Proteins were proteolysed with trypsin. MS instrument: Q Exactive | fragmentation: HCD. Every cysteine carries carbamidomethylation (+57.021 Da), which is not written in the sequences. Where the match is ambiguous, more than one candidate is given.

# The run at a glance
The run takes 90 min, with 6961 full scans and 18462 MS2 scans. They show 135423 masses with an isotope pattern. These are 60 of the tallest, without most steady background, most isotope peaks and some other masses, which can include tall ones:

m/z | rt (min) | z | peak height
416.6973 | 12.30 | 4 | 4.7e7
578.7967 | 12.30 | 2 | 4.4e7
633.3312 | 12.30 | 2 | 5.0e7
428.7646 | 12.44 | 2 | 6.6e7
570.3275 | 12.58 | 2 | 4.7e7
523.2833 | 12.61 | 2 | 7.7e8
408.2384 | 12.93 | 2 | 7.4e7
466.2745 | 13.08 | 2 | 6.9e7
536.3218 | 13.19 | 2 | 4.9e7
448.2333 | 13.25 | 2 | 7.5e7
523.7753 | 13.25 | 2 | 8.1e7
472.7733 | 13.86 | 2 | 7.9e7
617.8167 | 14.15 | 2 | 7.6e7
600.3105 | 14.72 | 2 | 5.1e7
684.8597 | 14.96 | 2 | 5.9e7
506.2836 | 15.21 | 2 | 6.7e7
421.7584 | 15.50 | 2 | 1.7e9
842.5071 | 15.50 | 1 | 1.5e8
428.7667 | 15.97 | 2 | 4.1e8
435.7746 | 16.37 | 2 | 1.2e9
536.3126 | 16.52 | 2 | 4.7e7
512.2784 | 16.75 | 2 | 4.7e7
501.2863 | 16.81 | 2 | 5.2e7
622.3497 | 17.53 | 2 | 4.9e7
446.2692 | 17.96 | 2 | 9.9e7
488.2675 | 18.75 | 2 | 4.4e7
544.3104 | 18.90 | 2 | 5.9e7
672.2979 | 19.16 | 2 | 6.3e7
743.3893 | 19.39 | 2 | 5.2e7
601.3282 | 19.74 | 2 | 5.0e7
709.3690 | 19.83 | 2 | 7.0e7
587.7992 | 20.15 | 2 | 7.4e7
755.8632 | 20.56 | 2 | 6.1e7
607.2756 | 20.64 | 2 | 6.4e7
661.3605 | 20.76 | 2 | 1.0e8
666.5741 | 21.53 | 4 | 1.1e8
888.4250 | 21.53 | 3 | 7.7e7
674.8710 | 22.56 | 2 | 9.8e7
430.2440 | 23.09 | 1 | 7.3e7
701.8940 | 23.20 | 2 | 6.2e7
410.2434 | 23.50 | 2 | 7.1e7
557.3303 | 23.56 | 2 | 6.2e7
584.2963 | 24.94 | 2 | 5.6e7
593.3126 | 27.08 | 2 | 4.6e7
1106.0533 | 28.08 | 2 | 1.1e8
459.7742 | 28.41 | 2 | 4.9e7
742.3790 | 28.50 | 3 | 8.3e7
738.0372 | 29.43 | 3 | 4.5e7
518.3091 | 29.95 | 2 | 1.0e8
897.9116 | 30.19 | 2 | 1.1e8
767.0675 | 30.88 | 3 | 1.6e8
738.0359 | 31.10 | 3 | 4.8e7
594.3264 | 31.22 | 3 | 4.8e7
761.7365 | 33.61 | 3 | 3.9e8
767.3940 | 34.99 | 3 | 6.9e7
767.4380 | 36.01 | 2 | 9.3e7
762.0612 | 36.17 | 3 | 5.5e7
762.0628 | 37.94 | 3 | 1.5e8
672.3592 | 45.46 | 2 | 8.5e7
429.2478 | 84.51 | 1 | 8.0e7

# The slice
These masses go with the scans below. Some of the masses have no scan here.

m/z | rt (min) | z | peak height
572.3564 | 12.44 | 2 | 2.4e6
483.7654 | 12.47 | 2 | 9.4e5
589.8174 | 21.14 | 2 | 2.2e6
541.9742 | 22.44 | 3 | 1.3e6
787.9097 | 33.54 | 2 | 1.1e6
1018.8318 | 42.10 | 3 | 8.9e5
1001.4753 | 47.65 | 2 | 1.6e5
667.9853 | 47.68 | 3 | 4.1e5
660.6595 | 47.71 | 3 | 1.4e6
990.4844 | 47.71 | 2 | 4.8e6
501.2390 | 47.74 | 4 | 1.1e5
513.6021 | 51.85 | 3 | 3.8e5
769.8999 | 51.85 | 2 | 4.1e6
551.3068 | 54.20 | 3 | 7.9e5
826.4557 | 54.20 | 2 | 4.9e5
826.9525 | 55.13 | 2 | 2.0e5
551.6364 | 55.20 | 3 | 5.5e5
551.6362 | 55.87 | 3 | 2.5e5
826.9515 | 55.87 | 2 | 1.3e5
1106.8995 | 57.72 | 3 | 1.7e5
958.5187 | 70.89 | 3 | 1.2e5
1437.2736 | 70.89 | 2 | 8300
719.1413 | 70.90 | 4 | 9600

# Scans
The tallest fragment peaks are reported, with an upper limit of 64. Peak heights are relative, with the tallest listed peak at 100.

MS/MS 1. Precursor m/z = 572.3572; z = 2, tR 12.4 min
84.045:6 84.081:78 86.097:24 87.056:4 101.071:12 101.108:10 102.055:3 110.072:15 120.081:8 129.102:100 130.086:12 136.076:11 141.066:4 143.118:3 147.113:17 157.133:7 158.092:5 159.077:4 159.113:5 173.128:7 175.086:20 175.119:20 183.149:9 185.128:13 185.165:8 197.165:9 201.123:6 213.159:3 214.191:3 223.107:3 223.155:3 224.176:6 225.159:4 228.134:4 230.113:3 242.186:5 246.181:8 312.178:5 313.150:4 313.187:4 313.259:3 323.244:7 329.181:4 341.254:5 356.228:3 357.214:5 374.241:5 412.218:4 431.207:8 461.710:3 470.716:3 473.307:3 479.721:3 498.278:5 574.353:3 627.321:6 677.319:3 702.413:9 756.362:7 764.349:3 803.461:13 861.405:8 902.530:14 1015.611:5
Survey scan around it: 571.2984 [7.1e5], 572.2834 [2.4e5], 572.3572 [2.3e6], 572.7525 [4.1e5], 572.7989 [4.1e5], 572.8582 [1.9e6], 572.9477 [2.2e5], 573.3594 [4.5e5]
Interpretation: KLVTGATVQVK (0.99)
Labelled peaks:
84.045  imm Q-NH3
84.081  imm K-NH3
86.097  imm L/I
101.071  imm Q
101.108  a1
129.102  y1-H2O
130.086  y1-NH3
147.113  y1
214.191  a2
224.176  b2-H2O
225.159  b2-NH3
230.113  TGA internal
242.186  b2
246.181  y2
313.259  a3
323.244  b3-H2O
329.181  TVQ internal
341.254  b3
356.228  y3-H2O
357.214  y3-NH3
374.241  y3
473.307  y4
574.353  y5
702.413  y7
803.461  y8
902.530  y9
1015.611  y10

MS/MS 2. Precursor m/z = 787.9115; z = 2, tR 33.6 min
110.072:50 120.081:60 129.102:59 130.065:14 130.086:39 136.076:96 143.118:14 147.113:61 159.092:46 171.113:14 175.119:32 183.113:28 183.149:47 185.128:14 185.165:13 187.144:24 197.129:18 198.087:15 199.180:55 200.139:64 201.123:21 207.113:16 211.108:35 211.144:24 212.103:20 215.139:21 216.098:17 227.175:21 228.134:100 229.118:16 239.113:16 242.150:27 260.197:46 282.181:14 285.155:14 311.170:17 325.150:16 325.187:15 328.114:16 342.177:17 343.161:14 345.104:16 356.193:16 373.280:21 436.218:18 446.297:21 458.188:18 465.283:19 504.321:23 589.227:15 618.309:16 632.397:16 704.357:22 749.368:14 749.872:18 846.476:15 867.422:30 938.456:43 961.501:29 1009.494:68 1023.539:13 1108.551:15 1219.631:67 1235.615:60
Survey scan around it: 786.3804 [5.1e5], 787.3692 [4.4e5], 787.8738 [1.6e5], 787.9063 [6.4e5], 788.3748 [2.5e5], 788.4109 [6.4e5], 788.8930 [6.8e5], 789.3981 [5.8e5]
Interpretation: AGLNPIAAYSEEALR (0.99)
Labelled peaks:
136.076  imm Y
175.119  y1
242.150  b3
282.181  PIA internal
285.155  GLN internal
325.187  LNP internal
356.193  b4
436.218  b5-NH3
704.357  y6
867.422  y7
938.456  y8
1009.494  y9
1219.631  y11
Looks chimeric with: NLNPDDFESVSVLK/2 at m/z 788.89, with y1 147.113, b2 228.134, y2 260.197, b3 342.177, y4 446.297, y6 632.397, y9 1023.539, y11 1235.615

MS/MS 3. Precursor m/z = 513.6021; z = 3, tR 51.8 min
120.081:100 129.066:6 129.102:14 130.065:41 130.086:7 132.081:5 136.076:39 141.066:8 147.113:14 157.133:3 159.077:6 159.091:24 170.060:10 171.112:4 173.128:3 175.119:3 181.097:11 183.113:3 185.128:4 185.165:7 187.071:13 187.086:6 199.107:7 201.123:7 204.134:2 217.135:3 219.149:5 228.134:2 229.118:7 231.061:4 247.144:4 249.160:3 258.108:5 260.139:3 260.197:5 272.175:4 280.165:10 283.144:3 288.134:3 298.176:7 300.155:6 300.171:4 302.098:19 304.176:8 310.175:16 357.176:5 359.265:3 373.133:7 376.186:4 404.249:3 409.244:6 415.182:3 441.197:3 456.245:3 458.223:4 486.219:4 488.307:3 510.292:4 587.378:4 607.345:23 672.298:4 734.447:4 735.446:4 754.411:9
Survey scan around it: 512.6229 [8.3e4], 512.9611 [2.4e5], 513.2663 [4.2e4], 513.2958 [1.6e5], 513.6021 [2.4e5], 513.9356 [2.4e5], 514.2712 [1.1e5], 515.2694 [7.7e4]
Interpretation: ADDALWLFPTVYK (0.99)
Labelled peaks:
120.081  imm F
129.102  y1-H2O
130.086  y1-NH3
136.076  imm Y
147.113  y1
157.133  AL-CO internal
159.077  a2
159.091  imm W
171.112  PT-CO internal
173.128  TV-CO internal
181.097  PT-H2O internal
183.113  TV-H2O internal
185.128  AL internal
187.071  b2
199.107  PT internal
201.123  TV internal
231.061  DD internal
272.175  LW-CO internal
280.165  PTV-H2O internal
298.176  PTV internal
300.155  DAL internal
300.171  LW internal
302.098  b3
304.176  y5 2+
310.175  y2
373.133  b4
409.244  y3
415.182  DDAL internal
458.223  a5
486.219  b5
510.292  y4
607.345  y5
672.298  b6
754.411  y6
Looks chimeric with: IVGAEVAYFVEVLK/3 at m/z 512.96, with y2 260.197, y3 359.265, y4 488.307, y5 587.378, y6 734.447

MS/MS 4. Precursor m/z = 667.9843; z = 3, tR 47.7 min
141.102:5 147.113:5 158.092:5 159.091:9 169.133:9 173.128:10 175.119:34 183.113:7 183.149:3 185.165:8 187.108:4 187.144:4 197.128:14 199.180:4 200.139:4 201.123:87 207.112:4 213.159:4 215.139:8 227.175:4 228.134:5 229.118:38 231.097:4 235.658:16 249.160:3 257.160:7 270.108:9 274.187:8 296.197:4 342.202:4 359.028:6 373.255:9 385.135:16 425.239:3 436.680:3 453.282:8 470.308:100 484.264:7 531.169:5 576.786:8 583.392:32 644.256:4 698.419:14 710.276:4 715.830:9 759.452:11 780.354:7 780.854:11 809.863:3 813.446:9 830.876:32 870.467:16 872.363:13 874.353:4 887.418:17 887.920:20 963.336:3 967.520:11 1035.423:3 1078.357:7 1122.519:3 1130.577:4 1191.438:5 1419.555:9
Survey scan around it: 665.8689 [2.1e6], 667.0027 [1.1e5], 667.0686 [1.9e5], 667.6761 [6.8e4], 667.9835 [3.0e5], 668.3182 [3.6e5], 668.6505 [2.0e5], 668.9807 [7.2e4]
Interpretation: DLLTEYDYPGDDIPVVR + a sodium ion in place of a proton (+21.982 Da) (site open) (0.90)
Labelled peaks:
158.092  y1-NH3
169.133  PV-CO internal
175.119  y1
187.144  LT-CO internal
197.128  PV internal
199.180  LL-CO internal
201.123  a2
215.139  LT internal
227.175  LL internal
229.118  b2
231.097  TE internal
235.658  y4 2+
257.160  y2-NH3
270.108  PGD internal
274.187  y2
296.197  PVV internal
342.202  b3
373.255  y3
385.135  PGDD internal
425.239  b4-H2O
453.282  y4-NH3
470.308  y4
484.264  y9 2+
531.169  TEYD[Cation:Na] internal
583.392  y5
698.419  y6
715.830  y12 2+
780.354  y13 2+
780.854  y13 2+ iso1
813.446  y7
830.876  y14 2+
870.467  y8
872.363  b7
887.418  y15 2+
887.920  y15 2+ iso1
967.520  y9
1035.423  b8
1130.577  y10
1419.555  b12

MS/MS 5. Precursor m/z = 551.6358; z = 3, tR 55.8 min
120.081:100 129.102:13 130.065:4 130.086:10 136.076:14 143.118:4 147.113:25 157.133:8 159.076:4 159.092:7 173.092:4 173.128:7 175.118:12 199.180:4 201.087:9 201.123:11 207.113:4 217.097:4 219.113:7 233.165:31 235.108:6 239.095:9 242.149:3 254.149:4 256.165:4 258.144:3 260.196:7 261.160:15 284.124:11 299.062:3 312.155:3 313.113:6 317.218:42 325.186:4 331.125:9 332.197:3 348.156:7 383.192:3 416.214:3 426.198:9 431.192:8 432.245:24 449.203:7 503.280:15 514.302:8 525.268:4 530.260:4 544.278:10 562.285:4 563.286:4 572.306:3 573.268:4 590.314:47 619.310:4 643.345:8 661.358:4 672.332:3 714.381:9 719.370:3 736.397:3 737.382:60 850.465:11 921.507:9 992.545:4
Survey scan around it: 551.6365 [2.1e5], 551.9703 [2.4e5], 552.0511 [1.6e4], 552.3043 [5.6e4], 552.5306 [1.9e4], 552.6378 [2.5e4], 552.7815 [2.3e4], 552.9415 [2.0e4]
Interpretation: LFAETVAAIFSAN[Deamidated]GIK (0.99)
Labelled peaks:
120.081  imm F
129.102  y1-H2O
130.086  y1-NH3
147.113  y1
159.076  SA internal
173.092  AE-CO internal
173.128  TV-CO internal
201.087  AE internal
201.123  TV internal
207.113  FS-CO internal
217.097  FS-H2O internal
219.113  FA internal
233.165  a2
235.108  FS internal
242.149  VAA internal
256.165  AAI internal
260.196  y2
261.160  b2
317.218  y3
331.125  SAN[Deamidated]G internal
332.197  b3
348.156  FAE internal
432.245  y4
449.203  FAET internal
503.280  y5
544.278  b5-H2O
562.285  b5
572.306  y6-H2O
590.314  y6
643.345  b6-H2O
661.358  b6
714.381  b7-H2O
719.370  y7-H2O
737.382  y7
850.465  y8
921.507  y9
992.545  y10

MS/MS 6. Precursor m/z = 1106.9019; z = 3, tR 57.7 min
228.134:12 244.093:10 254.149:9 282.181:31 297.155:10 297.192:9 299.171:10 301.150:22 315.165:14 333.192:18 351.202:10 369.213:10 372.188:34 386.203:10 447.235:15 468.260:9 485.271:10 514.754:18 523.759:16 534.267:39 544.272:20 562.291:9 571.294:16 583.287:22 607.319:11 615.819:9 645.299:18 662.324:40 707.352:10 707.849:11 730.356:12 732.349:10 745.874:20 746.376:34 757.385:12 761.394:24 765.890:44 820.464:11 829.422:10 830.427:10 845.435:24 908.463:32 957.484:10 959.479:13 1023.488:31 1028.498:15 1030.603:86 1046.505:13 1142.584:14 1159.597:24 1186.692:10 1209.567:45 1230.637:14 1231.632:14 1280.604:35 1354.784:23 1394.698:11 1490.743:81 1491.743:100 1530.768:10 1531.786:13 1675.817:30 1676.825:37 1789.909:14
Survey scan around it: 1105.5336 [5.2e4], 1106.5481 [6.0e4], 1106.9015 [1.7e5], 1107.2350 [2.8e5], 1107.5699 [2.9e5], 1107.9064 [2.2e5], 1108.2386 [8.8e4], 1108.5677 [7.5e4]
Interpretation: KQDATSTINSIASNVIGQPLAWDFVQSNWK (0.99)
Labelled peaks:
228.134  IN internal
244.093  QD internal
282.181  PLA internal
297.155  INS-H2O internal
299.171  IGQ internal
301.150  SNV internal
315.165  INS internal
333.192  y2
372.188  b3
386.203  NSIA internal
447.235  y3
468.260  PLAW internal
514.754  b10-H2O 2+
523.759  b10 2+
534.267  y4
544.272  b5
571.294  b11-H2O 2+
583.287  PLAWD internal
615.819  b12 2+
645.299  y5-NH3
662.324  y5
707.352  b14-H2O 2+
707.849  b14-NH3 2+
730.356  PLAWDF internal
732.349  b7
745.874  y12 2+
746.376  y12 2+ iso1
761.394  y6
765.890  b15 2+
845.435  b8
908.463  y7
959.479  b9
1023.488  y8
1028.498  b10-H2O
1046.505  b10
1159.597  b11
1209.567  y9
1230.637  b12
1231.632  b12 iso1
1280.604  y10
1490.743  y12
1491.743  y12 iso1
1530.768  b15
1675.817  y14
1676.825  y14 iso1

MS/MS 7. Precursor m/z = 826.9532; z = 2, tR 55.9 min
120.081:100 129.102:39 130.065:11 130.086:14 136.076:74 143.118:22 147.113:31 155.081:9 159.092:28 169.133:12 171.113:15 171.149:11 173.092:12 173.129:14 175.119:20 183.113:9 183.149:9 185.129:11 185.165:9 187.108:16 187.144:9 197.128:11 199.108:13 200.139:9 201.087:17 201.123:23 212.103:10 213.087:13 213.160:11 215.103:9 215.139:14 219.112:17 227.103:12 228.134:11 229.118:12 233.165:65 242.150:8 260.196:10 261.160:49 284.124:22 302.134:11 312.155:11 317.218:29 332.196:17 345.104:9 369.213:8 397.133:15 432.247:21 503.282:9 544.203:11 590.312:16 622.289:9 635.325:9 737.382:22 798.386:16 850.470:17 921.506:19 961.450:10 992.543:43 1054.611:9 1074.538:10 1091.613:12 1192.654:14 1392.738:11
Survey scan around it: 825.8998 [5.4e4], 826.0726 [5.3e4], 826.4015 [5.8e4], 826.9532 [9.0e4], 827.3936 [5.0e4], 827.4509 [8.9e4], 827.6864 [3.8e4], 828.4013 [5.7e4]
Same neutral mass as scan 5, in a different charge state and at about the same time. The peaks in common include scan 5's y3, y4, y5, y6, y7, y8, y9 and y10.
Interpretation: LFAETVAAIFSAN[Deamidated]GIK (0.99)
Labelled peaks:
120.081  imm F
129.102  y1-H2O
130.086  y1-NH3
143.118  VA-CO internal
147.113  y1
171.113  VA internal
173.092  AE-CO internal
173.129  TV-CO internal
183.113  TV-H2O internal
185.129  AI internal
201.087  AE internal
201.123  TV internal
219.112  FA internal
233.165  a2
242.150  VAA internal
260.196  y2
261.160  b2
284.124  AET-H2O internal
302.134  AET internal
317.218  y3
332.196  b3
432.247  y4
503.282  y5
590.312  y6
737.382  y7
850.470  y8
921.506  y9
992.543  y10
1091.613  y11
1192.654  y12
1392.738  y14

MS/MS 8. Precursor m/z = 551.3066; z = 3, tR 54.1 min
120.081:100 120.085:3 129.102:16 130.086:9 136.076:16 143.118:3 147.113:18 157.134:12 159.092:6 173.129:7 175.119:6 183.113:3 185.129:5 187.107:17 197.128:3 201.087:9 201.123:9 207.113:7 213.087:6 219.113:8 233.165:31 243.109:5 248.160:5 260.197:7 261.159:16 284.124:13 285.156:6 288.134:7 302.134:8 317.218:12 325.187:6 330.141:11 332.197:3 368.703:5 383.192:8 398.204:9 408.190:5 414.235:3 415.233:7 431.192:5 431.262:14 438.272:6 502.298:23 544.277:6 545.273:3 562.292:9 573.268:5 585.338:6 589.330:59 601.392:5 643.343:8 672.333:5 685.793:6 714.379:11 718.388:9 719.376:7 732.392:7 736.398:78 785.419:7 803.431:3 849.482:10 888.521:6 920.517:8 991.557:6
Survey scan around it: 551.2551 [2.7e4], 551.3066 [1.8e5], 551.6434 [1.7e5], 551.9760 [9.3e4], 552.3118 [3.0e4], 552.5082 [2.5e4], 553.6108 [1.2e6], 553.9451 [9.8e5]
Against scan 5, this peptide measures about 0.99 Da lighter. Recurring here: that scan's b2, b3, b5, y1, y2 and y3. Shifted by that mass: scan 5's y4 to 431.262, y5 to 502.298, y6 to 589.330, y7 to 736.398, y8 to 849.482.
Interpretation: LFAETVAAIFSANGIK (0.99)
Labelled peaks:
120.081  imm F
129.102  y1-H2O
130.086  y1-NH3
147.113  y1
157.134  AI-CO internal
173.129  TV-CO internal
183.113  TV-H2O internal
185.129  AI internal
201.087  AE internal
201.123  TV internal
219.113  FA internal
233.165  a2
243.109  ANG internal
260.197  y2
261.159  b2
284.124  AET-H2O internal
285.156  NGI internal
302.134  AET internal
317.218  y3
330.141  SANG internal
332.197  b3
368.703  y7 2+
414.235  y4-NH3
431.262  y4
502.298  y5
544.277  b5-H2O
562.292  b5
589.330  y6
643.343  b6-H2O
714.379  b7-H2O
718.388  y7-H2O
719.376  y7-NH3
732.392  b7
736.398  y7
785.419  b8-H2O
803.431  b8
849.482  y8
920.517  y9
991.557  y10

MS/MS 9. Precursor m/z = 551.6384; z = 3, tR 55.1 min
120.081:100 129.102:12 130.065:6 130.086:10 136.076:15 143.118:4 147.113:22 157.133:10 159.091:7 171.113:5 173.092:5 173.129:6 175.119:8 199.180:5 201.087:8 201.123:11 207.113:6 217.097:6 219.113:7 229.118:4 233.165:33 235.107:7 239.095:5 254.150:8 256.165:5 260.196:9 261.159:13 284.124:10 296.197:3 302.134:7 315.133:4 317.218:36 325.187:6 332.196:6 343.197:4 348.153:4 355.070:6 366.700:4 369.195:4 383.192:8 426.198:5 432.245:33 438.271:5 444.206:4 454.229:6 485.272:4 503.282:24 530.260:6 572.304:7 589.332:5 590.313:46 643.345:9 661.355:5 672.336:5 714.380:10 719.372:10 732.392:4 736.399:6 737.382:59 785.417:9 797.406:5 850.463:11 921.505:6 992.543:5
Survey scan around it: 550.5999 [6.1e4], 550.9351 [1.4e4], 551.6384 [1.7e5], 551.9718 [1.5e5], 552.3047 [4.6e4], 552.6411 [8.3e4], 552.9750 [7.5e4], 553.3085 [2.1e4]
The same neutral mass as scan 7, at another charge. The peaks in common include that scan's y3, y4, y5, y6, y7, y8, y9 and y10.
Interpretation: LFAETVAAIFSAN[Deamidated]GIK (0.99)
Labelled peaks:
120.081  imm F
129.102  y1-H2O
130.086  y1-NH3
143.118  VA-CO internal
147.113  y1
171.113  VA internal
173.092  AE-CO internal
173.129  TV-CO internal
201.087  AE internal
201.123  TV internal
207.113  FS-CO internal
217.097  FS-H2O internal
219.113  FA internal
233.165  a2
235.107  FS internal
256.165  AAI internal
260.196  y2
261.159  b2
284.124  AET-H2O internal
302.134  AET internal
317.218  y3
332.196  b3
343.197  TVAA internal
348.153  FAE internal
369.195  y7 2+
432.245  y4
503.282  y5
572.304  y6-H2O
590.313  y6
643.345  b6-H2O
661.355  b6
714.380  b7-H2O
719.372  y7-H2O
732.392  b7
737.382  y7
785.417  b8-H2O
850.463  y8
921.505  y9
992.543  y10

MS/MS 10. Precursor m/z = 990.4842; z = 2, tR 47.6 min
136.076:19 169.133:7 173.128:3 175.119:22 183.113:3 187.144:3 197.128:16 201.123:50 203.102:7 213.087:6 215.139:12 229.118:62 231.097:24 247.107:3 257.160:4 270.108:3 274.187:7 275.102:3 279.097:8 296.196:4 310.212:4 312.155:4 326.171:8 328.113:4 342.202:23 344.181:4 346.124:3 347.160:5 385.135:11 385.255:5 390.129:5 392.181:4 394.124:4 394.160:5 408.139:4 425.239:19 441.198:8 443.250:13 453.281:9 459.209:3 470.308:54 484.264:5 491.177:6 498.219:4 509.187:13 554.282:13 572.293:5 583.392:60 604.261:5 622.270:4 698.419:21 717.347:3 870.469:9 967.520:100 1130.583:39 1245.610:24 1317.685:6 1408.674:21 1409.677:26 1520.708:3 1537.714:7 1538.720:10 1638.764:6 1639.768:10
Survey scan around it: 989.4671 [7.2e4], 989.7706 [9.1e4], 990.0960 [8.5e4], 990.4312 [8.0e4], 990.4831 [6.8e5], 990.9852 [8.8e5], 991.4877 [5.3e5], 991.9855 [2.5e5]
Against scan 4, the neutral mass is about 21.98 Da lighter. Shared peaks include scan 4's y2, y4, y5, y6, y8, y9, y9 2+ and y10.
Interpretation: DLLTEYDYPGDDIPVVR (0.99)
Labelled peaks:
136.076  imm Y
169.133  PV-CO internal
175.119  y1
187.144  LT-CO internal
197.128  PV internal
201.123  a2
203.102  TE-CO internal
213.087  TE-H2O internal
215.139  LT internal
229.118  b2
231.097  TE internal
257.160  y2-NH3
270.108  PGD internal
274.187  y2
279.097  YD internal
296.196  PVV internal
310.212  IPV internal
326.171  DIP internal
342.202  b3
344.181  LTE internal
385.135  PGDD internal
390.129  EYD-H2O internal
394.160  TEY internal
408.139  EYD internal
425.239  b4-H2O
441.198  DDIP internal
443.250  b4
453.281  y4-NH3
470.308  y4
484.264  y9 2+
498.219  PGDDI internal
509.187  TEYD internal
554.282  b5-H2O
572.293  b5
583.392  y5
698.419  y6
717.347  b6-H2O
870.469  y8
967.520  y9
1130.583  y10
1245.610  y11
1408.674  y12
1409.677  y12 iso1
1537.714  y13
1538.720  y13 iso1
1638.764  y14
1639.768  y14 iso1

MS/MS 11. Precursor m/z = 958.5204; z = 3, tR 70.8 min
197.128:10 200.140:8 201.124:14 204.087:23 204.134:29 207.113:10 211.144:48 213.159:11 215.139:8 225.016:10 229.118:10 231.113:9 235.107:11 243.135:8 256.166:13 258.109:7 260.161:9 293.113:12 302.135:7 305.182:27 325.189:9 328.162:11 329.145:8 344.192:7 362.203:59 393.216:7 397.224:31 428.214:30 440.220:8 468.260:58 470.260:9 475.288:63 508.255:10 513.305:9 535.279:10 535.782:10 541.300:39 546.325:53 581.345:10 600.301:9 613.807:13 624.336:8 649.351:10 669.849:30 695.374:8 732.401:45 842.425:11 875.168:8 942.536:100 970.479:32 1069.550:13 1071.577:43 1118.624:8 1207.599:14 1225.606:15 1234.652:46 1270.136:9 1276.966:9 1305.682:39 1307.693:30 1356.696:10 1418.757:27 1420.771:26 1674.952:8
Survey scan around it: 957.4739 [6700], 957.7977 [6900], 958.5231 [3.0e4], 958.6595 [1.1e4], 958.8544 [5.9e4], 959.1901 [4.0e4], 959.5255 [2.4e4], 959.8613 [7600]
Interpretation: AALDGLTAEQVSSLVIAYEPIWAIGTGK (0.99)
Labelled peaks:
197.128  LT-H2O internal
201.124  SL internal
204.134  y2
207.113  AY-CO internal
211.144  PI internal
213.159  LV internal
215.139  LT internal
229.118  LD internal
235.107  AY internal
256.166  b3
258.109  EQ internal
293.113  YE internal
302.135  TAE internal
305.182  y3
329.145  AEQ internal
344.192  y4-H2O
362.203  y4
397.224  PIW internal
428.214  b5
468.260  PIWA internal
475.288  y5
513.305  a6
541.300  b6
546.325  y6
581.345  PIWAI internal
624.336  b7-H2O
695.374  b8-H2O
732.401  y7
842.425  b9
942.536  y9
970.479  b10
1069.550  b11
1071.577  y10
1225.606  b13-H2O
1234.652  y11
1305.682  y12
1356.696  b14
1418.757  y13

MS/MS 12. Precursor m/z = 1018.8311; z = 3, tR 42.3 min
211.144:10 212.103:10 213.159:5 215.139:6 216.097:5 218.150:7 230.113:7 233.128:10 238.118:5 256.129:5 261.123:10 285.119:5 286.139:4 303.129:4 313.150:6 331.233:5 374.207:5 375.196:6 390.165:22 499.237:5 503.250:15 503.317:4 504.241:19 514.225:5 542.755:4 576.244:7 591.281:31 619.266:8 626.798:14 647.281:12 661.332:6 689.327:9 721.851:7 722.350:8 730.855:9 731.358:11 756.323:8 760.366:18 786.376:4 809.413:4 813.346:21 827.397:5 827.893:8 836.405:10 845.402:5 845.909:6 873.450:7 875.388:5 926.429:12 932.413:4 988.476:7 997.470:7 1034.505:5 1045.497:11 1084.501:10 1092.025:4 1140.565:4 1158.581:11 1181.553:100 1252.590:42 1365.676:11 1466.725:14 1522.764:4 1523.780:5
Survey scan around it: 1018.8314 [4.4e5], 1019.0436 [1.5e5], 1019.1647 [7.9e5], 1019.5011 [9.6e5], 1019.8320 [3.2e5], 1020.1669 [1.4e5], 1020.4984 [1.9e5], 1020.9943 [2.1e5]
Interpretation: LPYEWALDGISNTQTIAPSALGHDEAER (0.98)
Labelled peaks:
211.144  b2
212.103  TQ-H2O internal
215.139  TI internal
216.097  NT internal
230.113  TQ internal
233.128  PY-CO internal
238.118  APS-H2O internal
256.129  APS internal
261.123  PY internal
285.119  SNT-H2O internal
286.139  LDG internal
303.129  SNT internal
374.207  b3
375.196  y3
390.165  PYE internal
499.237  y9 2+
503.250  b4
504.241  y4
542.755  y10 2+
576.244  PYEW internal
591.281  y11 2+
619.266  y5
626.798  y12 2+
647.281  PYEWA internal
661.332  a5
689.327  b5
756.323  y6
760.366  b6
813.346  y7
873.450  b7
926.429  y8
988.476  b8
997.470  y9
1045.497  b9
1084.501  y10
1140.565  b10-H2O
1158.581  b10
1181.553  y11
1252.590  y12
1365.676  y13
1466.725  y14

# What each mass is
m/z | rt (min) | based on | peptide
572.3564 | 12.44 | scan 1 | KLVTGATVQVK
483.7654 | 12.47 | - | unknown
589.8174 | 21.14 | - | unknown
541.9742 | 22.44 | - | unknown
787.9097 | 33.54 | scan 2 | AGLNPIAAYSEEALR
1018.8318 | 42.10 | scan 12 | LPYEWALDGISNTQTIAPSALGHDEAER
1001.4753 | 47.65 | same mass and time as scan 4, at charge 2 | DLLTEYDYPGDDIPVVR + a sodium ion in place of a proton (+21.982 Da) (site open)
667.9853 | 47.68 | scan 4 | DLLTEYDYPGDDIPVVR with a sodium ion in place of a proton (+21.982 Da) (unlocalised)
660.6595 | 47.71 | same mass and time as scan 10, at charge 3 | DLLTEYDYPGDDIPVVR
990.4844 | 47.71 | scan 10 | DLLTEYDYPGDDIPVVR
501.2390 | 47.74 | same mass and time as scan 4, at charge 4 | DLLTEYDYPGDDIPVVR and a sodium ion in place of a proton (+21.982 Da), position not fixed by the fragments
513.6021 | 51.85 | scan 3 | ADDALWLFPTVYK
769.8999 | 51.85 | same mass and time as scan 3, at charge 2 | ADDALWLFPTVYK
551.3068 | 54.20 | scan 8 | LFAETVAAIFSANGIK
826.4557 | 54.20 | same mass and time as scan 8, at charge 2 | LFAETVAAIFSANGIK
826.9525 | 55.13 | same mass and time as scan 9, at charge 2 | LFAETVAAIFSAN[Deamidated]GIK
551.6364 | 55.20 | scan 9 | LFAETVAAIFSAN[Deamidated]GIK
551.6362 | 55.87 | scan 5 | LFAETVAAIFSAN[Deamidated]GIK
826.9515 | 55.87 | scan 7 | LFAETVAAIFSAN[Deamidated]GIK
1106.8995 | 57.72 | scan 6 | KQDATSTINSIASNVIGQPLAWDFVQSNWK
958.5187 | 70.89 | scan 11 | AALDGLTAEQVSSLVIAYEPIWAIGTGK
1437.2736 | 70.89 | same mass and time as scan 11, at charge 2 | AALDGLTAEQVSSLVIAYEPIWAIGTGK
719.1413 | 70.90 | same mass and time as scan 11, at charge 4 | AALDGLTAEQVSSLVIAYEPIWAIGTGK